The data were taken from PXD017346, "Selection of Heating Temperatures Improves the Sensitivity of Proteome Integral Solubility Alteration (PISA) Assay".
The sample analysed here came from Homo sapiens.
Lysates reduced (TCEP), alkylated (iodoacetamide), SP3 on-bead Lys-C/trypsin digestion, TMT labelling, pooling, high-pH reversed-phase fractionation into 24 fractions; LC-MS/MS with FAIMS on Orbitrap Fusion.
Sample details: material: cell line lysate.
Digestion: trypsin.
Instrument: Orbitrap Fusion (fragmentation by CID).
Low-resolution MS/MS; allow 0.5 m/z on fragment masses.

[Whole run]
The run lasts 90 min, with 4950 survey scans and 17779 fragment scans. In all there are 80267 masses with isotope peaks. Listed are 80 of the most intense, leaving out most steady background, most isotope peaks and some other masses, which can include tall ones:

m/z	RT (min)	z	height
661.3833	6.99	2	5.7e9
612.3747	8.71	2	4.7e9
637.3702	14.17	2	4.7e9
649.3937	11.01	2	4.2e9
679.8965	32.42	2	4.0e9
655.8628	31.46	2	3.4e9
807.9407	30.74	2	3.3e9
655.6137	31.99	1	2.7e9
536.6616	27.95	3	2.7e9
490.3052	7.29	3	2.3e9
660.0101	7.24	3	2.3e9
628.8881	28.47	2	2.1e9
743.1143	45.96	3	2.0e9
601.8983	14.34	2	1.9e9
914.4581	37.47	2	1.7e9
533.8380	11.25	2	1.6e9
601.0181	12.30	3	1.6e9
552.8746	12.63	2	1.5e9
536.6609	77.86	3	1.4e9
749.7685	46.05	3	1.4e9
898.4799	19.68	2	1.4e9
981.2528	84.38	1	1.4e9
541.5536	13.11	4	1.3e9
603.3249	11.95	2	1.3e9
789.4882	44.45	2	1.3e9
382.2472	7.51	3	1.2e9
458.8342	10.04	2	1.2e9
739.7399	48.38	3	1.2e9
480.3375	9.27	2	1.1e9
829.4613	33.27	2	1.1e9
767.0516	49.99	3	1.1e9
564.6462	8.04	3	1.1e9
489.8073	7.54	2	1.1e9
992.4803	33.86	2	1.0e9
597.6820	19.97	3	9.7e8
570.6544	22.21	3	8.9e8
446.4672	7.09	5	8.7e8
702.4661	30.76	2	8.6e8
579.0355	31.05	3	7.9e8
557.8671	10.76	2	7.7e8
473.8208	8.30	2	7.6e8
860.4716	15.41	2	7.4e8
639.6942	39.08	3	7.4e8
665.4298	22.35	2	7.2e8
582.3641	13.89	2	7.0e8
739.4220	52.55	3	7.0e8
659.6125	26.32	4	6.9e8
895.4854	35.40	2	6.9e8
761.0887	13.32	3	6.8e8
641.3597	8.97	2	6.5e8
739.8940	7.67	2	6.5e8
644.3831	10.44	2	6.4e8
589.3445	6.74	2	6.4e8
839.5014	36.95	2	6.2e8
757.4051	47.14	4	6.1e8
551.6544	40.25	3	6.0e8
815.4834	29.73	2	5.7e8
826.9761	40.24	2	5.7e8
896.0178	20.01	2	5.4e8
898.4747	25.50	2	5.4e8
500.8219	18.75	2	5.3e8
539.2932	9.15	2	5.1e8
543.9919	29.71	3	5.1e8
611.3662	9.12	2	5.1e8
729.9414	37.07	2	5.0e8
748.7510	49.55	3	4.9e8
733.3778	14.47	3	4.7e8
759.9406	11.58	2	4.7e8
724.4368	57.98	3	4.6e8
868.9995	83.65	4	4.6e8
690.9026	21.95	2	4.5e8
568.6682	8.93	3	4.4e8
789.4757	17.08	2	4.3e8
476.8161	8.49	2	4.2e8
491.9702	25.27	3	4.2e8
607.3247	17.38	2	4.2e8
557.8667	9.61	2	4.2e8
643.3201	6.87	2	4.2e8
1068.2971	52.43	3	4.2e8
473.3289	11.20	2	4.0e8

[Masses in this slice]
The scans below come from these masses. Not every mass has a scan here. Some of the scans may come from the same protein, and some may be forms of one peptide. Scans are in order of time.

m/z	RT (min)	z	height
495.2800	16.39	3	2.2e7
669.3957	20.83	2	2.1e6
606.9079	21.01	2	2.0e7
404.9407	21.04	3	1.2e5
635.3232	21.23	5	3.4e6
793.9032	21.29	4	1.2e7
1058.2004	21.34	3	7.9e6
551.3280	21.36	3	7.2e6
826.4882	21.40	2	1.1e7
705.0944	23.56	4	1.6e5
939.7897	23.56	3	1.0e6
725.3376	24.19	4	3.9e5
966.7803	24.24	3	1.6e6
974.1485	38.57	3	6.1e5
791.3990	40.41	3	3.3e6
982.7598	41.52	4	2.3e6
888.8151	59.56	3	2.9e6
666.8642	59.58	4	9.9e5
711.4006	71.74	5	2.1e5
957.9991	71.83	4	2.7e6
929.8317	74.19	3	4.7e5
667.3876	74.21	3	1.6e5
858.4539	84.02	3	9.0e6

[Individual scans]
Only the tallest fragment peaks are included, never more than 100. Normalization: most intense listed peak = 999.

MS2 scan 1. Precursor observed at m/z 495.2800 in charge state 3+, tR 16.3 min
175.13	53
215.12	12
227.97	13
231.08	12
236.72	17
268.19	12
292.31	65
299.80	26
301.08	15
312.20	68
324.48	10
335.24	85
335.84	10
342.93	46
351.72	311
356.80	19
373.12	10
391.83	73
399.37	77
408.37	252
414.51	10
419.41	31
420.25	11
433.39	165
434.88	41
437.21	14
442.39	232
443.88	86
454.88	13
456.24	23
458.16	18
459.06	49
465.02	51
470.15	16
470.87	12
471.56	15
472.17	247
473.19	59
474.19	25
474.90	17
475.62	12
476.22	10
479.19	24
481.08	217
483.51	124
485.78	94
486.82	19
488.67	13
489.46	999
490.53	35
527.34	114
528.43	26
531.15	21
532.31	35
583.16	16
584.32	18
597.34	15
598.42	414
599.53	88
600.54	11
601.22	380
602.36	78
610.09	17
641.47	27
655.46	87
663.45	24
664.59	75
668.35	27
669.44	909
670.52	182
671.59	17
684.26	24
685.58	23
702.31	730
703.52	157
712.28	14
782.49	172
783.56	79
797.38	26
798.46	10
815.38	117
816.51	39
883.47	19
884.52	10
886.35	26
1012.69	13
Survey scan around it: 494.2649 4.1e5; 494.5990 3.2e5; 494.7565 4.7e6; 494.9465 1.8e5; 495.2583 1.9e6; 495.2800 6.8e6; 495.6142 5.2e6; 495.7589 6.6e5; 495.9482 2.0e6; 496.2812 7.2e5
Peak assignments:
175.13: y1 +R
312.20: y2 +H
472.17: y3 +C[Carbamidomethyl]
601.22: y4 +E
702.31: y5 +T
351.72: y5^2+
815.38: y6 +L
408.37: y6^2+
886.35: y7 +A
443.88: y7^2+
479.19: y8^2+ +A
456.24: b2 +[TMT6plex]-IL
527.34: b3 +A
598.42: b4 +A
669.44: b5 +A
335.24: b5^2+
782.49: b6 +L
391.83: b6^2+
442.39: b7^2+ +T
655.46: b10^2+ +EC[Carbamidomethyl]H
684.26: y5-H2O
797.38: y6-H2O
433.39: b7-H2O^2+
489.46: precursor-H2O^3+
473.19: y3 13C
528.43: b3 13C
599.53: b4 13C
602.36: y4 13C
670.52: b5 13C
783.56: b6 13C
798.46: y6-H2O 13C
816.51: y6 13C
Best match: [TMT6plex]-ILAAALTEC[Carbamidomethyl]HR
Assignment confidence: very high, 99%
Close rivals: nothing close

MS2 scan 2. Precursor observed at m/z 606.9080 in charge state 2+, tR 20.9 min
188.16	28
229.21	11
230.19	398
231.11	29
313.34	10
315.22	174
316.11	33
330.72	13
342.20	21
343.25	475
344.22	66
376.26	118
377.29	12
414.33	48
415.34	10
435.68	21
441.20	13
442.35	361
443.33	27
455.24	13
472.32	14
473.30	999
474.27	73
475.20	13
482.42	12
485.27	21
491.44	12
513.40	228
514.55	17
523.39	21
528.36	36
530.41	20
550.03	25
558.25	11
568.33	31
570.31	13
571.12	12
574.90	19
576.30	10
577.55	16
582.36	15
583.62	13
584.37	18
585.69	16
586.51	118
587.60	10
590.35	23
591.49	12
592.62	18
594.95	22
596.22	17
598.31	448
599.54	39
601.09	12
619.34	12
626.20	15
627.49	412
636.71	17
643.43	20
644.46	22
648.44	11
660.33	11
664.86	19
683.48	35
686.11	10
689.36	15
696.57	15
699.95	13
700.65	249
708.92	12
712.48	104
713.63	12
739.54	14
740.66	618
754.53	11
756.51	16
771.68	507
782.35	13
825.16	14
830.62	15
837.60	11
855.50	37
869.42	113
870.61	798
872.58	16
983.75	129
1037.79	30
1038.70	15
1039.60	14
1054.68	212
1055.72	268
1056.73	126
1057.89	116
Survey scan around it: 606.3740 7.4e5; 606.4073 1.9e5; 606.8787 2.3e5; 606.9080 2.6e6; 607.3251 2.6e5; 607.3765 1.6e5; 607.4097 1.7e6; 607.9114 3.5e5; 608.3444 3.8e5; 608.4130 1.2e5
Peak assignments:
376.26: y1 +K[TMT6plex]
473.30: y2 +P
586.51: y3 +L
700.65: y4 +N
771.68: y5 +A
870.61: y6 +V
343.25: b1 +[TMT6plex]-L
442.35: b2 +V
513.40: b3 +A
627.49: b4 +N
740.66: b5 +L
568.33: y3-H2O
683.48: y4-NH3
315.22: a1
414.33: a2
485.27: a3
712.48: a5
598.31: precursor-H2O^2+
377.29: y1 13C
443.33: b2 13C
474.27: y2 13C
514.55: b3 13C
587.60: y3 13C
Best match: [TMT6plex]-LVANLPK[TMT6plex]
Assignment confidence: very high, 99%
Close rivals: nothing close

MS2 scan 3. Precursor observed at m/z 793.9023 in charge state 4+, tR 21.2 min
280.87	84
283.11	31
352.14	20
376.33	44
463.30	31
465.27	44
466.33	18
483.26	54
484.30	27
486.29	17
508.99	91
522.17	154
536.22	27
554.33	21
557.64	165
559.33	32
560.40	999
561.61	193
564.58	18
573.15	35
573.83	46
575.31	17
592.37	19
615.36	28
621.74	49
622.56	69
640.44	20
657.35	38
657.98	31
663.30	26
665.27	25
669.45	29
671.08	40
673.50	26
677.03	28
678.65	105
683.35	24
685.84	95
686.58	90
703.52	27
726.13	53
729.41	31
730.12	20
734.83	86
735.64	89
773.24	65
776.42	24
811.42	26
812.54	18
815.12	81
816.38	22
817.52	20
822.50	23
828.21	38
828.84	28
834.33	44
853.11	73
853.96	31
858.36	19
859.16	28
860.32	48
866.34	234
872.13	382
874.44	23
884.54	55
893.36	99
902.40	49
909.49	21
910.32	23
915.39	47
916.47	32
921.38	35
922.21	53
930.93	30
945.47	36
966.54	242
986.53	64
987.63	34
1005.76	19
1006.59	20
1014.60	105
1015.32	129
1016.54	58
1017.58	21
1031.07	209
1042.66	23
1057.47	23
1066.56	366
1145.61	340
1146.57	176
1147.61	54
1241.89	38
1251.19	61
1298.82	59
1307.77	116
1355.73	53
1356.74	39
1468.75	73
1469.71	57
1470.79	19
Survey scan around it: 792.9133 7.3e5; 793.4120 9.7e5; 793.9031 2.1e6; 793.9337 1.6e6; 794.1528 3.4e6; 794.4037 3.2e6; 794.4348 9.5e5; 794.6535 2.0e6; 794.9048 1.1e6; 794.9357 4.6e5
Peak assignments:
376.33: y1 +K[TMT6plex]
463.30: y2 +S
560.40: y3 +P
280.87: y3^2+
673.50: y4 +L
874.44: y6 +NS
1042.66: y8 +PA
522.17: y8^2+
557.64: y9^2+ +A
685.84: y12^2+ +GAE
729.41: y13^2+ +S
853.11: y15^2+ +C[Carbamidomethyl]S
909.49: y16^2+ +I
1014.60: y18^2+ +PI
486.29: b3 +[TMT6plex]-QGA
615.36: b4 +E
508.99: b8^2+
1145.61: b9 +E
678.65: b11^2+ +PI
1468.75: b12 +I
734.83: b12^2+
815.12: b13^2+ +C[Carbamidomethyl]
893.36: b15-H2O^2+ or b15-NH3^2+
1146.57: b9 13C
1469.71: b12 13C
Best match: [TMT6plex]-QGAESDQAEPIIC[Carbamidomethyl]SSGAEAPANSLPSK[TMT6plex]
Assignment confidence: very high, 99%
Close rivals: nothing close

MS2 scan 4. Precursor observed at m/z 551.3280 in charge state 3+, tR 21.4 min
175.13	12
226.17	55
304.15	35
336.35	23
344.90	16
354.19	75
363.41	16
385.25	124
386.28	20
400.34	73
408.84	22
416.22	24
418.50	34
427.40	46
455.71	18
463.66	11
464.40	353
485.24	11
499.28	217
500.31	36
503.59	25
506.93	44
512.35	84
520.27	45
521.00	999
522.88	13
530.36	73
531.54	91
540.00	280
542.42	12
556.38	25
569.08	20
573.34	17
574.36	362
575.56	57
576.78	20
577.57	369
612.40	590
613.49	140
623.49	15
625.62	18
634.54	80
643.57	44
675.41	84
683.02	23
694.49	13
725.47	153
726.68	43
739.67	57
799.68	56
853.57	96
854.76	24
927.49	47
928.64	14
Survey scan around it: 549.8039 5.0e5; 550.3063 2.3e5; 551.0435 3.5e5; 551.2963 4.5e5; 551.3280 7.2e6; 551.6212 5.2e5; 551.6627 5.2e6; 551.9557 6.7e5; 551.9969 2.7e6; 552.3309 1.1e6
Peak assignments:
385.25: y3 +PIR
499.28: y4 +N
612.40: y5 +I
725.47: y6 +I
853.57: y7 +Q
427.40: y7^2+
540.00: y9^2+ +PQ
416.22: b2 +[TMT6plex]-SV
574.36: b4 +SA
400.34: b6^2+ +PQ
927.49: b7 +Q
464.40: b7^2+
521.00: b8^2+ +I
577.57: b9^2+ +I
634.54: b10^2+ +N
683.02: b11^2+ +P
739.67: b12^2+ +I
531.54: y9-NH3^2+
556.38: b4-H2O
386.28: y3 13C
500.31: y4 13C
613.49: y5 13C
854.76: y7 13C
928.64: b7 13C
Best match: [TMT6plex]-SVSAPQQIINPIR
Assignment confidence: very high, 99%
Close rivals: nothing close

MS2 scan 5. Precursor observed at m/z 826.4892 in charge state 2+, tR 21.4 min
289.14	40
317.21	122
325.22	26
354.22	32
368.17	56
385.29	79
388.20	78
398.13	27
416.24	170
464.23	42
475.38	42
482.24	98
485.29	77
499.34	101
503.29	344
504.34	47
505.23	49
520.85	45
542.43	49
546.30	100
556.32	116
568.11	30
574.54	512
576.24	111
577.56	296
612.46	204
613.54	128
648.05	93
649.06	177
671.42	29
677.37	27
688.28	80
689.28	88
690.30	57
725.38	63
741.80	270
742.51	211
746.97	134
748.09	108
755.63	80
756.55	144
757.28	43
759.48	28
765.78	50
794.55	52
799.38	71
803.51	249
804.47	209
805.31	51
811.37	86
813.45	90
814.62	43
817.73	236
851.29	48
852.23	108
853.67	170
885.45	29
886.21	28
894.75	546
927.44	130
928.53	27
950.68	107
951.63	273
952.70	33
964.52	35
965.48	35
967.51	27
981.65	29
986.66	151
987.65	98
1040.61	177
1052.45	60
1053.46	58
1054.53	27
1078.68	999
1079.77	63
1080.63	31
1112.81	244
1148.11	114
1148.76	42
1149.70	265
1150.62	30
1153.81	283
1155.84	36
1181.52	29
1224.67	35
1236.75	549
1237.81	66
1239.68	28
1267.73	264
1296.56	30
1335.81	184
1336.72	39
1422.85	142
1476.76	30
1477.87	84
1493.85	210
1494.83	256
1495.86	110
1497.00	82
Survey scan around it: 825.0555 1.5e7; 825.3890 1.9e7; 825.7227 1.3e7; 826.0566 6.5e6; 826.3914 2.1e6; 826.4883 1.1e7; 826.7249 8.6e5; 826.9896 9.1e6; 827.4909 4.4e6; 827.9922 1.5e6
The same neutral mass as scan 4, in a different charge state and at about the same time. Shared peaks include scan 4's b2, b4, b7, y3, y4, y5 and y7.
Peak assignments:
385.29: y3 +PIR
499.34: y4 +N
612.46: y5 +I
853.67: y7 +QI
981.65: y8 +Q
1078.68: y9 +P
1149.70: y10 +A
1236.75: y11 +S
1335.81: y12 +V
317.21: b1 +[TMT6plex]-S
416.24: b2 +V
503.29: b3 +S
574.54: b4 +A
671.42: b5 +P
799.38: b6 +Q
927.44: b7 +Q
1040.61: b8 +I
1153.81: b9 +I
1267.73: b10 +N
1477.87: b12 +PI
368.17: y3-NH3
964.52: y8-NH3
485.29: b3-H2O
556.32: b4-H2O
475.38: a3
546.30: a4
817.73: precursor-H2O^2+
504.34: b3 13C
928.53: b7 13C
1079.77: y9 13C
1150.62: y10 13C
1237.81: y11 13C
1336.72: y12 13C
Best match: [TMT6plex]-SVSAPQQIINPIR
Assignment confidence: very high, 99%
Close rivals: nothing close

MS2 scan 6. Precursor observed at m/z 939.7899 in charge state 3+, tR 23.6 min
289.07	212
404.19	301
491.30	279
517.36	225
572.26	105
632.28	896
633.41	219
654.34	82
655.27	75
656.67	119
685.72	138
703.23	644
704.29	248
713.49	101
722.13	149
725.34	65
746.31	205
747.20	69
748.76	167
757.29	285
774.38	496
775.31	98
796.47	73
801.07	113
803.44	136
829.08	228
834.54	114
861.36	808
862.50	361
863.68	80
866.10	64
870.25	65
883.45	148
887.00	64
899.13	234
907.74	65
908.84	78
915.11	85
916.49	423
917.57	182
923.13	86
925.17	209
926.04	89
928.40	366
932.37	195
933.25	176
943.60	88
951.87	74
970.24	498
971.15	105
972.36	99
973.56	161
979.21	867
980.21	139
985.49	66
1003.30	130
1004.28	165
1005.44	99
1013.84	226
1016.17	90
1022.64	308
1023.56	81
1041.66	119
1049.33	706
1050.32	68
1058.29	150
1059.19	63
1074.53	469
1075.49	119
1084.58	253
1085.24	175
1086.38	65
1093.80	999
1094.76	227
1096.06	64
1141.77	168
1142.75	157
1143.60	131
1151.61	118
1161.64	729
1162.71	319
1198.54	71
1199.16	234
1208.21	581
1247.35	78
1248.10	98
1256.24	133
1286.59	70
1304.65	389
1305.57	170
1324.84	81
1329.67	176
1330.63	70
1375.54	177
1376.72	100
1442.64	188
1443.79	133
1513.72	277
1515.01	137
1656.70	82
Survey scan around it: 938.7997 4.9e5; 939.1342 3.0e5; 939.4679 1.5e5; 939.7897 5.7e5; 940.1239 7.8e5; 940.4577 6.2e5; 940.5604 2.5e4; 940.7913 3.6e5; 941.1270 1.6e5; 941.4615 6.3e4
Peak assignments:
289.07: y2 +NR
404.19: y3 +D
517.36: y4 +L
632.28: y5 +D
703.23: y6 +A
774.38: y7 +A
861.36: y8 +S
932.37: y9 +A
1304.65: y13
1375.54: y14 +A
1656.70: y17 +PAL
829.08: y17^2+
923.13: y19^2+ +TS
951.87: y20^2+ +G
491.30: b2 +[TMT6plex]-C[Carbamidomethyl]T
746.31: b5 +PGT
803.44: b6 +G
916.49: b7 +L
973.56: b8 +G
1074.53: b9 +T
1161.64: b10 +S
1329.67: b12 +PA
1442.64: b13 +L
722.13: b13^2+
1513.72: b14 +A
943.60: b18^2+
979.21: b19^2+ +A
1022.64: b20^2+ +S
1058.29: b21^2+ +A
1093.80: b22^2+ +A
985.49: y10-H2O
1286.59: y13-H2O
834.54: b16-H2O^2+
899.13: b17-H2O^2+
970.24: b19-H2O^2+
1049.33: b21-H2O^2+
1084.58: b22-H2O^2+
1198.54: b24-H2O^2+
1256.24: b25-H2O^2+
757.29: b14^2+ or y7-NH3
633.41: y5 13C
704.29: y6 13C
747.20: b5 13C
775.31: y7 13C
862.50: y8 13C
917.57: b7 13C
1075.49: b9 13C
1162.71: b10 13C
1305.57: y13 13C
1330.63: b12 13C
1376.72: y14 13C
1443.79: b13 13C
Best match: [TMT6plex]-C[Carbamidomethyl]TPGTGLGTSPALAGDEAASAADLDNR
Assignment confidence: very high, 99%
Close rivals: nothing close

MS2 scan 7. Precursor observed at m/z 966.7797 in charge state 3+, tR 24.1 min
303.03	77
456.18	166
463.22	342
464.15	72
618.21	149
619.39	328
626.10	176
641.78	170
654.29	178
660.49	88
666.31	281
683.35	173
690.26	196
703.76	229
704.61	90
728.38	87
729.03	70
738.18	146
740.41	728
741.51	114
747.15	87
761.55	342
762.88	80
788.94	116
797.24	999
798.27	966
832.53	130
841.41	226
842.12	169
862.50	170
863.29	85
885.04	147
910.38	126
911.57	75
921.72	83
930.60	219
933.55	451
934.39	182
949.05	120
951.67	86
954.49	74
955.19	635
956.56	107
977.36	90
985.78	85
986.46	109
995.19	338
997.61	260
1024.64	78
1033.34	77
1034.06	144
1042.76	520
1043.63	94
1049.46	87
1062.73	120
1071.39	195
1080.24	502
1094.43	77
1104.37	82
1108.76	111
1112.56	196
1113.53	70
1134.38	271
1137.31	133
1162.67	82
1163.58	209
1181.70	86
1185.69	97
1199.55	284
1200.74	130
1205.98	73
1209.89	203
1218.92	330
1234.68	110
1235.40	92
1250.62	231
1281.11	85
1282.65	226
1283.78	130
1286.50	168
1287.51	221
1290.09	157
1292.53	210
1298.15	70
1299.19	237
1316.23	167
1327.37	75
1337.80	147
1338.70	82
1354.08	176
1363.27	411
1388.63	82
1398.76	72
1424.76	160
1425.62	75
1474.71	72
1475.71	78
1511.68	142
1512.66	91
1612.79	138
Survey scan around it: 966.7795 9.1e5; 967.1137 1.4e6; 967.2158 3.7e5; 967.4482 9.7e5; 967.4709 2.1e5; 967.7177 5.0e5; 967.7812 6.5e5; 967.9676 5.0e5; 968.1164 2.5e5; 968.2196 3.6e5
Peak assignments:
463.22: y4
683.35: y6 +GY
740.41: y7 +G
797.24: y8 +G
910.38: y9 +L
1112.56: y11 +DS
1199.55: y12 +S
1286.50: y13 +S
1474.71: y15 +ST
619.39: b3 +[TMT6plex]-LLY
761.55: b5 +AA
862.50: b6 +T
933.55: b7 +A
1163.58: b9 +DD
1250.62: b10 +S
1337.80: b11 +S
1424.76: b12 +S
1511.68: b13 +S
1612.79: b14 +T
951.67: b17^2+ +SSD
995.19: b18^2+ +S
1080.24: b20^2+ +LG
1108.76: b21^2+ +G
1137.31: b22^2+ +G
1218.92: b23^2+ +Y
1327.37: b25^2+ +C[Carbamidomethyl]G
666.31: y6-NH3
1094.43: y11-H2O
729.03: y15-H2O^2+
841.41: b15-H2O^2+
885.04: b16-H2O^2+
1042.76: b19-H2O^2+
464.15: y4 13C
741.51: y7 13C
911.57: y9 13C
934.39: b7 13C
1113.53: y11 13C
1200.74: y12 13C
1338.70: b11 13C
1425.62: b12 13C
1475.71: y15 13C
1512.66: b13 13C
Best match: [TMT6plex]-LLYAATADDSSSSTSSDSLGGGYC[Carbamidomethyl]GAR
Assignment confidence: very high, 99%
Close rivals: nothing close

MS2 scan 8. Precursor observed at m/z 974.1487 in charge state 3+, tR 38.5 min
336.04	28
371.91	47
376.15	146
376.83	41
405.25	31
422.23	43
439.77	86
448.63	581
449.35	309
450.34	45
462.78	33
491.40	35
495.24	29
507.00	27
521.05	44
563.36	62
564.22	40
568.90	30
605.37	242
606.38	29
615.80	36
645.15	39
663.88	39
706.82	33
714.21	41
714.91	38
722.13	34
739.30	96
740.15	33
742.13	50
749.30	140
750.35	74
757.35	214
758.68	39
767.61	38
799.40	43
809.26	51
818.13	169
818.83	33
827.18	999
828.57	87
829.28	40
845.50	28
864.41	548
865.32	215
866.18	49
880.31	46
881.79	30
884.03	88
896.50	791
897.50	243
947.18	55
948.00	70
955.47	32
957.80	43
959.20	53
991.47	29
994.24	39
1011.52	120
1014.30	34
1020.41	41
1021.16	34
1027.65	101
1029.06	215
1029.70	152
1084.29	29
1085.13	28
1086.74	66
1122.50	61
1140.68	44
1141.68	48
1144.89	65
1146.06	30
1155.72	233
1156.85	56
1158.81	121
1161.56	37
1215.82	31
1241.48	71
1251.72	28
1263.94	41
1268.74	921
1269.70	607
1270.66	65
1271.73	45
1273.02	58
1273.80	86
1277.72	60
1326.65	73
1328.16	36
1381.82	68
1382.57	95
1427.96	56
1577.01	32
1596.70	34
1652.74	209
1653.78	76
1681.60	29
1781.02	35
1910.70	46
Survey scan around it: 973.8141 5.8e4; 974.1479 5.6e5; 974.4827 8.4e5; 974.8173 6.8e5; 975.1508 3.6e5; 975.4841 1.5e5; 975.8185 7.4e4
Peak assignments:
376.15: y1 +K[TMT6plex]
491.40: y2 +D
605.37: y3 +N
799.40: y5 +GH
896.50: y6 +P
448.63: y6^2+
1011.52: y7 +D
1140.68: y8 +E
1326.65: y9 +W
1652.74: y12 +PQT
827.18: y12^2+
1029.06: y16^2+
1086.74: y17^2+ +N[Deamidated]
563.36: b3 +[TMT6plex]-GYI
749.30: b4 +W
864.41: b5 +N[Deamidated]
1027.65: b6 +Y
1155.72: b8 +GA
1268.74: b9 +I
1781.02: b13
955.47: b14^2+ +E
1158.81: b18^2+
1215.82: b19^2+ +N
1122.50: y8-H2O
818.13: y12-H2O^2+
1251.72: b9-NH3
422.23: a2
606.38: y3 13C
750.35: b4 13C
865.32: b5 13C
897.50: y6 13C
1156.85: b8 13C
1269.70: b9 13C
1653.78: y12 13C
Best match: [TMT6plex]-GYIWN[Deamidated]YGAIPQTWEDPGHNDK[TMT6plex]
Assignment confidence: very high, 98%
Close rivals: nothing close

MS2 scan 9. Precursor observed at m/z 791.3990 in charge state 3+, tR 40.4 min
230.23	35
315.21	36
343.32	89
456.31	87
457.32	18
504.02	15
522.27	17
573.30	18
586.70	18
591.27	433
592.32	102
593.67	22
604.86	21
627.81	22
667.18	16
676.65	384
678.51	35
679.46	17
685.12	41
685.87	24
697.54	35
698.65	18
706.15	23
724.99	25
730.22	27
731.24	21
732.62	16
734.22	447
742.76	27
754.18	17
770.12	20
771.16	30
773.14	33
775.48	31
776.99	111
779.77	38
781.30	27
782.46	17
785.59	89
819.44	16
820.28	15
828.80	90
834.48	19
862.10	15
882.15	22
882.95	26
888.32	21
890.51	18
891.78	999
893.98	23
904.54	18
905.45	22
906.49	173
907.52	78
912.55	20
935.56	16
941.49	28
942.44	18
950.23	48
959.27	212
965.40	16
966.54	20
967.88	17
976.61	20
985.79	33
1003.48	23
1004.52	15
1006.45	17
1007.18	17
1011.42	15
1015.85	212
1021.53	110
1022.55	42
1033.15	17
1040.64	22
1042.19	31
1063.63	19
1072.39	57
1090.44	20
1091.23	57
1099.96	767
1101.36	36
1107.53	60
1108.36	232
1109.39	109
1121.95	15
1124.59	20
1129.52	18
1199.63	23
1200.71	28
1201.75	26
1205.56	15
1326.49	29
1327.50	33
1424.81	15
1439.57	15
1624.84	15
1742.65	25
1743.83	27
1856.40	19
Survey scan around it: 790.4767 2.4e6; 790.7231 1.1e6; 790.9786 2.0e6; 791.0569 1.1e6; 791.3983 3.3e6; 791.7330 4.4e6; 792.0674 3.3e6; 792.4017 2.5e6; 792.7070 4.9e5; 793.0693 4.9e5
Peak assignments:
591.27: y5
906.49: y8 +TVD
1021.53: y9 +D
773.14: y14^2+
882.15: y16^2+ +SM
959.27: y18^2+ +PG
1015.85: y19^2+ +L
343.32: b1 +[TMT6plex]-I
456.31: b2 +L
697.54: b5 +PGS
941.49: b7 +MI
1040.64: b8 +V
676.65: b11^2+ +SSD[Cation:Na]
734.22: b12^2+ +D
891.78: b15^2+ +TVD
1042.19: b18^2+ +STI
1099.96: b19^2+ +D
1003.48: y9-H2O
724.99: b12-H2O^2+
775.48: b13-H2O^2+
315.21: a1
785.59: precursor-H2O^3+
457.32: b2 13C
592.32: y5 13C
698.65: b5 13C
907.52: y8 13C
942.44: b7 13C
1004.52: y9-H2O 13C
1022.55: y9 13C
Best match: [TMT6plex]-ILPGSMIVSSDDTVDSTIDR with a sodium ion in place of a proton (+21.982 Da) (unlocalised)
Assignment confidence: high, 90%
Close rivals: nothing close

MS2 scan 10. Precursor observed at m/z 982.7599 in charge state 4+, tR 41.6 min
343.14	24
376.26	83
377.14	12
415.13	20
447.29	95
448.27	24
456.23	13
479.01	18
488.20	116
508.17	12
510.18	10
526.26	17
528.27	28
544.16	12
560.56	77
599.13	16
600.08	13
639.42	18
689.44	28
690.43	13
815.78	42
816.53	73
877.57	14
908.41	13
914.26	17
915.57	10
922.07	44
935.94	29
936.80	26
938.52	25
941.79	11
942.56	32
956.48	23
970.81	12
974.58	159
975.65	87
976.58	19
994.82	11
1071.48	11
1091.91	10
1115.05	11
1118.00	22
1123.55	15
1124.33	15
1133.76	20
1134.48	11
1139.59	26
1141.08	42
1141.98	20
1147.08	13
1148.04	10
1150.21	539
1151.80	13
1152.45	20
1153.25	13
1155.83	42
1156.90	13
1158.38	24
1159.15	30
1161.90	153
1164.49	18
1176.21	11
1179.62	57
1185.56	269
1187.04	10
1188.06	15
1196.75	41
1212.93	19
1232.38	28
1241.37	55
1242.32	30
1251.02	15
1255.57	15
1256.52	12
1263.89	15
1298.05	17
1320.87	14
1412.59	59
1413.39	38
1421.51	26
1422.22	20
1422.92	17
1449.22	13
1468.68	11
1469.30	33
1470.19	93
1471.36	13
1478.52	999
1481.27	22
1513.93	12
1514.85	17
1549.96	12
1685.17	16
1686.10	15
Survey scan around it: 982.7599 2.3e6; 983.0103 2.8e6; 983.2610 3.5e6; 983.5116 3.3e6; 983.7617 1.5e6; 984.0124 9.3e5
Peak assignments:
376.26: y1 +K[TMT6plex]
447.29: y2 +A
689.44: y4 +EL
974.58: y7 +PST
488.20: y7^2+
1158.38: y27^3+
343.14: b3 +GWV
956.48: y7-H2O
377.14: y1 13C
448.27: y2 13C
690.43: y4 13C
975.65: y7 13C
Best match: GWVLGPNNYYSFASQQQK[TMT6plex]PEDTTIPSTELAK[TMT6plex]
Assignment confidence: very high, 99%
Close rivals: nothing close

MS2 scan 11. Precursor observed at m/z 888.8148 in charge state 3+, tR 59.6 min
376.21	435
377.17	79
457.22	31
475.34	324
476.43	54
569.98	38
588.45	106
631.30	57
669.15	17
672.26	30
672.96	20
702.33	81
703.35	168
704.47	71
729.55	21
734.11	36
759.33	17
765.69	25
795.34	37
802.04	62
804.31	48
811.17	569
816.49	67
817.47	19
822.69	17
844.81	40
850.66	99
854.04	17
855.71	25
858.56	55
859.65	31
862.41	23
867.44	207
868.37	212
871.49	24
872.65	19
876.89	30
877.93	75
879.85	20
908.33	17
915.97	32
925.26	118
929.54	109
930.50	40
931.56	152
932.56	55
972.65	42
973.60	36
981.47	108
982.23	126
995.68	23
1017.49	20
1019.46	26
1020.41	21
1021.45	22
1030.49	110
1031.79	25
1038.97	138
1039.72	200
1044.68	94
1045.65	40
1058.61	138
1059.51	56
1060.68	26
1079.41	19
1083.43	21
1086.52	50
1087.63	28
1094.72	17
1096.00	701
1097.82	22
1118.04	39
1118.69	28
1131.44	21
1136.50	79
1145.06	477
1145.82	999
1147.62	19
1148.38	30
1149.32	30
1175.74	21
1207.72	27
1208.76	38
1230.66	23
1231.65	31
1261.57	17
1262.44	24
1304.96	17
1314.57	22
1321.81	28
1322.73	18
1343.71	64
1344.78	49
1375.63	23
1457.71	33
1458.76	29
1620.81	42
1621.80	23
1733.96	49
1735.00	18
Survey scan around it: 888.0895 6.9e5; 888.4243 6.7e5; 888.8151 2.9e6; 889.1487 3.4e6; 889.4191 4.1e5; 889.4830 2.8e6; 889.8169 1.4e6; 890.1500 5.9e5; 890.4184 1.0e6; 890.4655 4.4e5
Peak assignments:
376.21: y1 +K[TMT6plex]
475.34: y2 +V
588.45: y3 +L
703.35: y4 +D
931.56: y6 +DL
1044.68: y7 +I
1207.72: y8 +Y
1321.81: y9 +N
868.37: y13^2+
982.23: y16^2+ +GGL
631.30: b4
702.33: b5 +A
929.54: b8 +GGL
1058.61: b9 +E
1230.66: b11 +N[Deamidated]G
1343.71: b12 +L
1457.71: b13 +N
729.55: b13^2+
1620.81: b14 +Y
811.17: b14^2+
1733.96: b15 +I
867.44: b15^2+
981.47: b17^2+ +DL
1038.97: b18^2+ +D
1096.00: b19^2+ +L
1145.06: b20^2+ +V
925.26: y14^2+ or b16^2+
377.17: y1 13C
476.43: y2 13C
704.47: y4 13C
930.50: b8 13C
932.56: y6 13C
1045.65: y7 13C
1059.51: b9 13C
1322.73: y9 13C
1344.78: b12 13C
1458.76: b13 13C
1621.80: b14 13C
1735.00: b15 13C
Best match: [TMT6plex]-LC[Carbamidomethyl]GAAGGLEN[Deamidated]GLNYIDLDLVK[TMT6plex]
Assignment confidence: high, 85%
Close rivals: nothing close

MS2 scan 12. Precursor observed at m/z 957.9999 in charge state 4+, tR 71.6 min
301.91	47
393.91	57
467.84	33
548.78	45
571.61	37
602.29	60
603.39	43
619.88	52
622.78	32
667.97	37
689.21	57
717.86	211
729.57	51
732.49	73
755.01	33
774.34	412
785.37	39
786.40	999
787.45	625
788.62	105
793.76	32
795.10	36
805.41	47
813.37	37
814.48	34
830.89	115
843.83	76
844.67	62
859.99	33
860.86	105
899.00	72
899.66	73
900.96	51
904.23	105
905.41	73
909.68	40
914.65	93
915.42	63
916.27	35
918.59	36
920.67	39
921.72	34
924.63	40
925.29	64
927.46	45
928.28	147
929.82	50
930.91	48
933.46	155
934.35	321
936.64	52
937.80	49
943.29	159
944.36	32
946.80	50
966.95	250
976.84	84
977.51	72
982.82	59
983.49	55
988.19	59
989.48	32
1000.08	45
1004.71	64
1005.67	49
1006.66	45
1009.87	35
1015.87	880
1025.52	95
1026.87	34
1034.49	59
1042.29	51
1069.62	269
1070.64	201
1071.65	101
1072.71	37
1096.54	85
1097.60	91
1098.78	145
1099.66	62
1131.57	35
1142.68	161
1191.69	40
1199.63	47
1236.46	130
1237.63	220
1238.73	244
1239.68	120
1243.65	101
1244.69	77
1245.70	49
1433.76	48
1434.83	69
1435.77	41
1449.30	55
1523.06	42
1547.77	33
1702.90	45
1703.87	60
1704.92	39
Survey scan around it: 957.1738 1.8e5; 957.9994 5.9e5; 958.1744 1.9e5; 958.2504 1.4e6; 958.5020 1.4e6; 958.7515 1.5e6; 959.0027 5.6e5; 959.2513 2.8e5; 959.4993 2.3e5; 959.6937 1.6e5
Peak assignments:
602.29: y3 +PEK[TMT6plex]
786.40: y5 +PS
933.46: y6 +F
1004.71: y7 +A
1098.78: y18^2+
1069.62: b8
1237.63: b10 +PA
1433.76: b12 +PV
774.34: b13^2+ +L
1434.83: y11-H3PO4
1702.90: b15-H2O
1703.87: b15-NH3
717.86: y11-H3PO4^2+ or b12^2+
860.86: b15^2+ or y14-H3PO4^2+
787.45: y5 13C
1005.67: y7 13C
1070.64: b8 13C
1435.77: y11-H3PO4 13C
1704.92: b15-NH3 13C
Best match: [TMT6plex]-ILDPNTGEPAPVLSSPPPADVS[Phospho]TFLAFPSPEK[TMT6plex]
Assignment confidence: moderate, 70%
Close rivals: [TMT6plex]-ILDPNTGEPAPVLSS[Phospho]PPPADVSTFLAFPSPEK[TMT6plex], very low, 10%; [TMT6plex]-ILDPNTGEPAPVLSSPPPADVST[Phospho]FLAFPSPEK[TMT6plex], very low, 5%
Localization is not certain.

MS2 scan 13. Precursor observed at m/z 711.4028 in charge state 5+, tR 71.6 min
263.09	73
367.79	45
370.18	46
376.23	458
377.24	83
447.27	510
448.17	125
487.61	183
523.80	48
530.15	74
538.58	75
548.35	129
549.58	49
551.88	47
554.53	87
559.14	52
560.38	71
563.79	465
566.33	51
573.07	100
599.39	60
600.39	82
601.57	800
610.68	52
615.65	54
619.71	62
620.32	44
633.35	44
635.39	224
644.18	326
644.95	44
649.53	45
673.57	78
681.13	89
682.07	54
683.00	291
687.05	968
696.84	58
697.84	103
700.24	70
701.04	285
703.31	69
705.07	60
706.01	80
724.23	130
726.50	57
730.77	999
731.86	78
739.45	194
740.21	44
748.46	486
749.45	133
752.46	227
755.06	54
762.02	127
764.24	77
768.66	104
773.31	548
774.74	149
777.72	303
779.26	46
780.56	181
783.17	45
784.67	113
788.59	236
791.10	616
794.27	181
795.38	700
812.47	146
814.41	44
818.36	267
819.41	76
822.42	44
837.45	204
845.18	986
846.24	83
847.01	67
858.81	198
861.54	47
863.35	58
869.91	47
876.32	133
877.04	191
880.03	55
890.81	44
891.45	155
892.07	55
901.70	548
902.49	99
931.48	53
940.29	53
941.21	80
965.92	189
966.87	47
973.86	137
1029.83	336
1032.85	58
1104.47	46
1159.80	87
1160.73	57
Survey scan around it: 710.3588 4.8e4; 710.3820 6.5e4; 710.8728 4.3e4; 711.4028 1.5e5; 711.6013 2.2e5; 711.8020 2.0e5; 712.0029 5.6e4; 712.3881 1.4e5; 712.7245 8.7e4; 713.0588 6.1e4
Peak assignments:
376.23: y1 +K[TMT6plex]
447.27: y2 +A
548.35: y3 +T
635.39: y4 +S
748.46: y12^2+
812.47: y13^2+ +Q
876.32: y14^2+ +Q
773.31: b5
683.00: b10^2+
788.59: b12^2+ +PN
845.18: b13^2+ +I
901.70: b14^2+ +L
965.92: b15^2+ +Q
1029.83: b16^2+ +Q
377.24: y1 13C
448.17: y2 13C
Best match: [TMT6plex]-LLSTEPHEEVPNILQQPLALGYFVSTAK[TMT6plex]
Assignment confidence: very high, 99%
Close rivals: nothing close

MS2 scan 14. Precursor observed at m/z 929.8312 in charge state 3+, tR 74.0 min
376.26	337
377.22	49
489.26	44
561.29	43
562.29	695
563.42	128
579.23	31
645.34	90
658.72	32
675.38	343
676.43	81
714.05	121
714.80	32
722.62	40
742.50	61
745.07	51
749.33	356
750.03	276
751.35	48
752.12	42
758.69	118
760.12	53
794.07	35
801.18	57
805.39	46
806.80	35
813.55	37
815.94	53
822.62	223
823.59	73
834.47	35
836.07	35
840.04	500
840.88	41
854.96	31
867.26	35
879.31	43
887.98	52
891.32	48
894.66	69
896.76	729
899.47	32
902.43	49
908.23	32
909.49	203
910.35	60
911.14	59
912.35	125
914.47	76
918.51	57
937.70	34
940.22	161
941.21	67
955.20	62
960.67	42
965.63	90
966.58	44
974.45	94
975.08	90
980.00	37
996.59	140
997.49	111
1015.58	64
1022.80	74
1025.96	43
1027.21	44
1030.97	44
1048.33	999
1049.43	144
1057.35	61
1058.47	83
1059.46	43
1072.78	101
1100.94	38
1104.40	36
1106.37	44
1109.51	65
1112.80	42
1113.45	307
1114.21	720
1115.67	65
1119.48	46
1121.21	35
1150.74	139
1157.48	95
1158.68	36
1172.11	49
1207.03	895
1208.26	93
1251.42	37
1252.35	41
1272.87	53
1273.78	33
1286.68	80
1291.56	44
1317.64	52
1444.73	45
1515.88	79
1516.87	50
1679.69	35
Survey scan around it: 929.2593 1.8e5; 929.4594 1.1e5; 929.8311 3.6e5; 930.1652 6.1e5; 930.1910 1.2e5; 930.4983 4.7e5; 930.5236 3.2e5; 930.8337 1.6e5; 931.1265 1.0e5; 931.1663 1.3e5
Peak assignments:
376.26: y1 +K[TMT6plex]
562.29: y2 +W
675.38: y3 +L
822.62: y4 +F
909.49: y5 +S
996.59: y6 +S
1109.51: y7 +L
751.35: y11^2+
815.94: y12^2+ +E
813.55: b6
1058.47: b8 +NM
1157.48: b9 +V
1286.68: b10 +E
758.69: b13^2+ +GTA
840.04: b14^2+ +Y
896.76: b15^2+ +L
940.22: b16^2+ +S
1113.45: b19^2+ +SFL
1207.03: b20^2+ +W
805.39: y4-NH3
749.33: b13-H2O^2+
974.45: b17-H2O^2+
899.47: a7
714.05: b12-H2O^2+ or y10-H2O^2+
377.22: y1 13C
563.42: y2 13C
676.43: y3 13C
823.59: y4 13C
910.35: y5 13C
997.49: y6 13C
1059.46: b8 13C
1158.68: b9 13C
Best match: [TMT6plex]-GQVIDANMVEGTAYLSSFLWK[TMT6plex]
Assignment confidence: very high, 99%
Close rivals: nothing close

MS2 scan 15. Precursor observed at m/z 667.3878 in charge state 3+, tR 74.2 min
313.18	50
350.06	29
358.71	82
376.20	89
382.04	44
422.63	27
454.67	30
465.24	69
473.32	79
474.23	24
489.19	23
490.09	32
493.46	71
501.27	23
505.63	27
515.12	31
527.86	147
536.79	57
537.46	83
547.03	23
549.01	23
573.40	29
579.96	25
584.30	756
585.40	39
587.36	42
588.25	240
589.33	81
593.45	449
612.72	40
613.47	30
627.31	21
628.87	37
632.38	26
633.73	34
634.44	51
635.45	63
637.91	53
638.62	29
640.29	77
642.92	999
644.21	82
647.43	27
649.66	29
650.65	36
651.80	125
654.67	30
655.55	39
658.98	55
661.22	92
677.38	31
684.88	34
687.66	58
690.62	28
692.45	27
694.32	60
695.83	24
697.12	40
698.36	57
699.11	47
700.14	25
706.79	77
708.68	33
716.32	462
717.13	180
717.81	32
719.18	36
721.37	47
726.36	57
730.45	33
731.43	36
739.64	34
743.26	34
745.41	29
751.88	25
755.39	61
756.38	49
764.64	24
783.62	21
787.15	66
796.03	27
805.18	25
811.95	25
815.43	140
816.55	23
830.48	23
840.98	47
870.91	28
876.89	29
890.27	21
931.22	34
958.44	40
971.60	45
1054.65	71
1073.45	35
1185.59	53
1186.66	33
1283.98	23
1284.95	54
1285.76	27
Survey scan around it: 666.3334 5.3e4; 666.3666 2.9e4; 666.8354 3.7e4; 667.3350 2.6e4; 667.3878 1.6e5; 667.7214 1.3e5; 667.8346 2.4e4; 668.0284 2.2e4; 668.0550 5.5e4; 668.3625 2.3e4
Peak assignments:
376.20: y1 +K[TMT6plex]
588.25: y3 +D[Dehydrated]D
716.32: y4 +Q
358.71: y4^2+
815.43: y5 +V
971.60: b6
1185.59: b8 +TL
593.45: b8^2+
642.92: b9^2+ +V
527.86: b7-H2O^2+
584.30: b8-H2O^2+
589.33: y3 13C
717.13: y4 13C
816.55: y5 13C
1186.66: b8 13C
Best match: [TMT6plex]-LLESWLTLVQD[Dehydrated]DK[TMT6plex]
Assignment confidence: low, 50%
Close rivals: [TMT6plex]-LLESWLTLVQDD[Dehydrated]K[TMT6plex], low, 40%
Localization is not certain.

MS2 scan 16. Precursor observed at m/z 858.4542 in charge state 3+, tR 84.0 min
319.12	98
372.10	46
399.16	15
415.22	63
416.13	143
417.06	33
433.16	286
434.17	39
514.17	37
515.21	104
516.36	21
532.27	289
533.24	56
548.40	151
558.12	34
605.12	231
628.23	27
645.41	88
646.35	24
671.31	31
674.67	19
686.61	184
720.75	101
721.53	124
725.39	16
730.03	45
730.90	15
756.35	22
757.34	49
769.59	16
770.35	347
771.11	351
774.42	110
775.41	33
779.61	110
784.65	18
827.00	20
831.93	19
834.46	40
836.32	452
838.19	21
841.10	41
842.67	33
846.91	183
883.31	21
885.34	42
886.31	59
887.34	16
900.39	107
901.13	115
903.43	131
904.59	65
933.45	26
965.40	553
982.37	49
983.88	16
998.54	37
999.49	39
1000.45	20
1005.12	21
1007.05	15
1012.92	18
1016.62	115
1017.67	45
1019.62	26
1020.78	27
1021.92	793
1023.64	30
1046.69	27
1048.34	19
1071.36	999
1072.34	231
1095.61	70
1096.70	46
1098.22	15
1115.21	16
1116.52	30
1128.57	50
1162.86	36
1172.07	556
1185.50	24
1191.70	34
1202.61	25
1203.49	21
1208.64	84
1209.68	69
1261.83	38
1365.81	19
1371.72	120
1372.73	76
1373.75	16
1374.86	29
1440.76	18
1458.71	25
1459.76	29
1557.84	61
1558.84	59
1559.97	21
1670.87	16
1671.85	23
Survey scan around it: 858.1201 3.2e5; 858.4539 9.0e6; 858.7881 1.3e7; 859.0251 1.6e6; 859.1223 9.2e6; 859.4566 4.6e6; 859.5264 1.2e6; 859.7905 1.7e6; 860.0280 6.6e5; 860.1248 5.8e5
Peak assignments:
319.12: y3 +SGR
433.16: y4 +N
532.27: y5 +V
645.41: y6 +L
774.42: y7 +E
903.43: y8 +E
1016.62: y9 +L
1202.61: y11 +SV
725.39: b4
982.37: b6 +EQ
1095.61: b7 +L
548.40: b7^2+
1208.64: b8 +L
605.12: b8^2+
1371.72: b9 +Y
686.61: b9^2+
1458.71: b10 +S
730.03: b10^2+
1557.84: b11 +V
779.61: b11^2+
1670.87: b12 +L
900.39: b13^2+ +E
965.40: b14^2+ +E
1021.92: b15^2+ +L
1071.36: b16^2+ +V
1172.07: b18^2+ +NS
415.22: y4-H2O
416.13: y4-NH3
515.21: y5-NH3
756.35: y7-H2O
757.34: y7-NH3
998.54: y9-H2O
999.49: y9-NH3
720.75: b10-H2O^2+
770.35: b11-H2O^2+
827.00: b12-H2O^2+
836.32: b12^2+ or b5-H2O
417.06: y4-NH3 13C
434.17: y4 13C
516.36: y5-NH3 13C
533.24: y5 13C
646.35: y6 13C
775.41: y7 13C
904.59: y8 13C
1000.45: y9-NH3 13C
1017.67: y9 13C
1096.70: b7 13C
1203.49: y11 13C
1209.68: b8 13C
1372.73: b9 13C
1459.76: b10 13C
1558.84: b11 13C
Best match: [TMT6plex]-YGFQEQLLYSVLEELVNSGR
Assignment confidence: very high, 99%
Close rivals: nothing close

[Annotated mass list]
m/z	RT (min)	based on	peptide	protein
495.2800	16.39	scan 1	[TMT6plex]-ILAAALTEC[Carbamidomethyl]HR	RANGAP1
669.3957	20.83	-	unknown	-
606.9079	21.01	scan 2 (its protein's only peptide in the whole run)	[TMT6plex]-LVANLPK[TMT6plex]	KITLG (rests on one peptide)
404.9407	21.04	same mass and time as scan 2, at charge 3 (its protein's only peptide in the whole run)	[TMT6plex]-LVANLPK[TMT6plex]	KITLG (rests on one peptide)
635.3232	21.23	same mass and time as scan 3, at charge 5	[TMT6plex]-QGAESDQAEPIIC[Carbamidomethyl]SSGAEAPANSLPSK[TMT6plex]	MAVS
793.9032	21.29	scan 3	[TMT6plex]-QGAESDQAEPIIC[Carbamidomethyl]SSGAEAPANSLPSK[TMT6plex]	MAVS
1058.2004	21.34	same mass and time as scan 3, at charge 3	[TMT6plex]-QGAESDQAEPIIC[Carbamidomethyl]SSGAEAPANSLPSK[TMT6plex]	MAVS
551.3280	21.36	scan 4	[TMT6plex]-SVSAPQQIINPIR	IRS1
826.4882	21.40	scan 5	[TMT6plex]-SVSAPQQIINPIR	IRS1
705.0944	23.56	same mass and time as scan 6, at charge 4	[TMT6plex]-C[Carbamidomethyl]TPGTGLGTSPALAGDEAASAADLDNR	IRS1
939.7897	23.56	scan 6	[TMT6plex]-C[Carbamidomethyl]TPGTGLGTSPALAGDEAASAADLDNR	IRS1
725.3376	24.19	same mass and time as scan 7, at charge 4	[TMT6plex]-LLYAATADDSSSSTSSDSLGGGYC[Carbamidomethyl]GAR	IRS1
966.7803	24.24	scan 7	[TMT6plex]-LLYAATADDSSSSTSSDSLGGGYC[Carbamidomethyl]GAR	IRS1
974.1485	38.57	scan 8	[TMT6plex]-GYIWN[Deamidated]YGAIPQTWEDPGHNDK[TMT6plex]	PPA1
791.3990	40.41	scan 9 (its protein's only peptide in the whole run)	[TMT6plex]-ILPGSMIVSSDDTVDSTIDR plus a sodium ion in place of a proton (+21.982 Da), site not determined	DBR1 (rests on one peptide)
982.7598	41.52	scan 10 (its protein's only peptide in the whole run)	GWVLGPNNYYSFASQQQK[TMT6plex]PEDTTIPSTELAK[TMT6plex]	PSMD8 (rests on one peptide)
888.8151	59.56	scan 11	[TMT6plex]-LC[Carbamidomethyl]GAAGGLEN[Deamidated]GLNYIDLDLVK[TMT6plex]	IRS1
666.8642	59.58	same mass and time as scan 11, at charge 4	[TMT6plex]-LC[Carbamidomethyl]GAAGGLEN[Deamidated]GLNYIDLDLVK[TMT6plex]	IRS1
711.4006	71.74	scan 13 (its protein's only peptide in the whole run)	[TMT6plex]-LLSTEPHEEVPNILQQPLALGYFVSTAK[TMT6plex]	MED13 (rests on one peptide)
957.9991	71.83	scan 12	[TMT6plex]-ILDPNTGEPAPVLSSPPPADVS[Phospho]TFLAFPSPEK[TMT6plex] (site uncertain)	RANGAP1
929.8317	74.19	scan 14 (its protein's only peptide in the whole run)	[TMT6plex]-GQVIDANMVEGTAYLSSFLWK[TMT6plex]	AMACR (rests on one peptide)
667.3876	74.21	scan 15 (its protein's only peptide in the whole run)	[TMT6plex]-LLESWLTLVQD[Dehydrated]DK[TMT6plex] (site uncertain)	XPO4 (rests on one peptide)
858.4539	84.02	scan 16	[TMT6plex]-YGFQEQLLYSVLEELVNSGR	UFL1

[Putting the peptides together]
- Scans 1 and 12: 2 peptides of Ran GTPase-activating protein 1 (RANGAP1, P46060). These scans cover residues 161-171 and 414-445 of its 587 residues.
- Scans 4, 5, 6, 7 and 11: 4 peptides of Insulin receptor substrate 1 (IRS1, P35568). These scans cover residues 494-520, 639-651, 798-824 and 1166-1186 of its 1242 residues.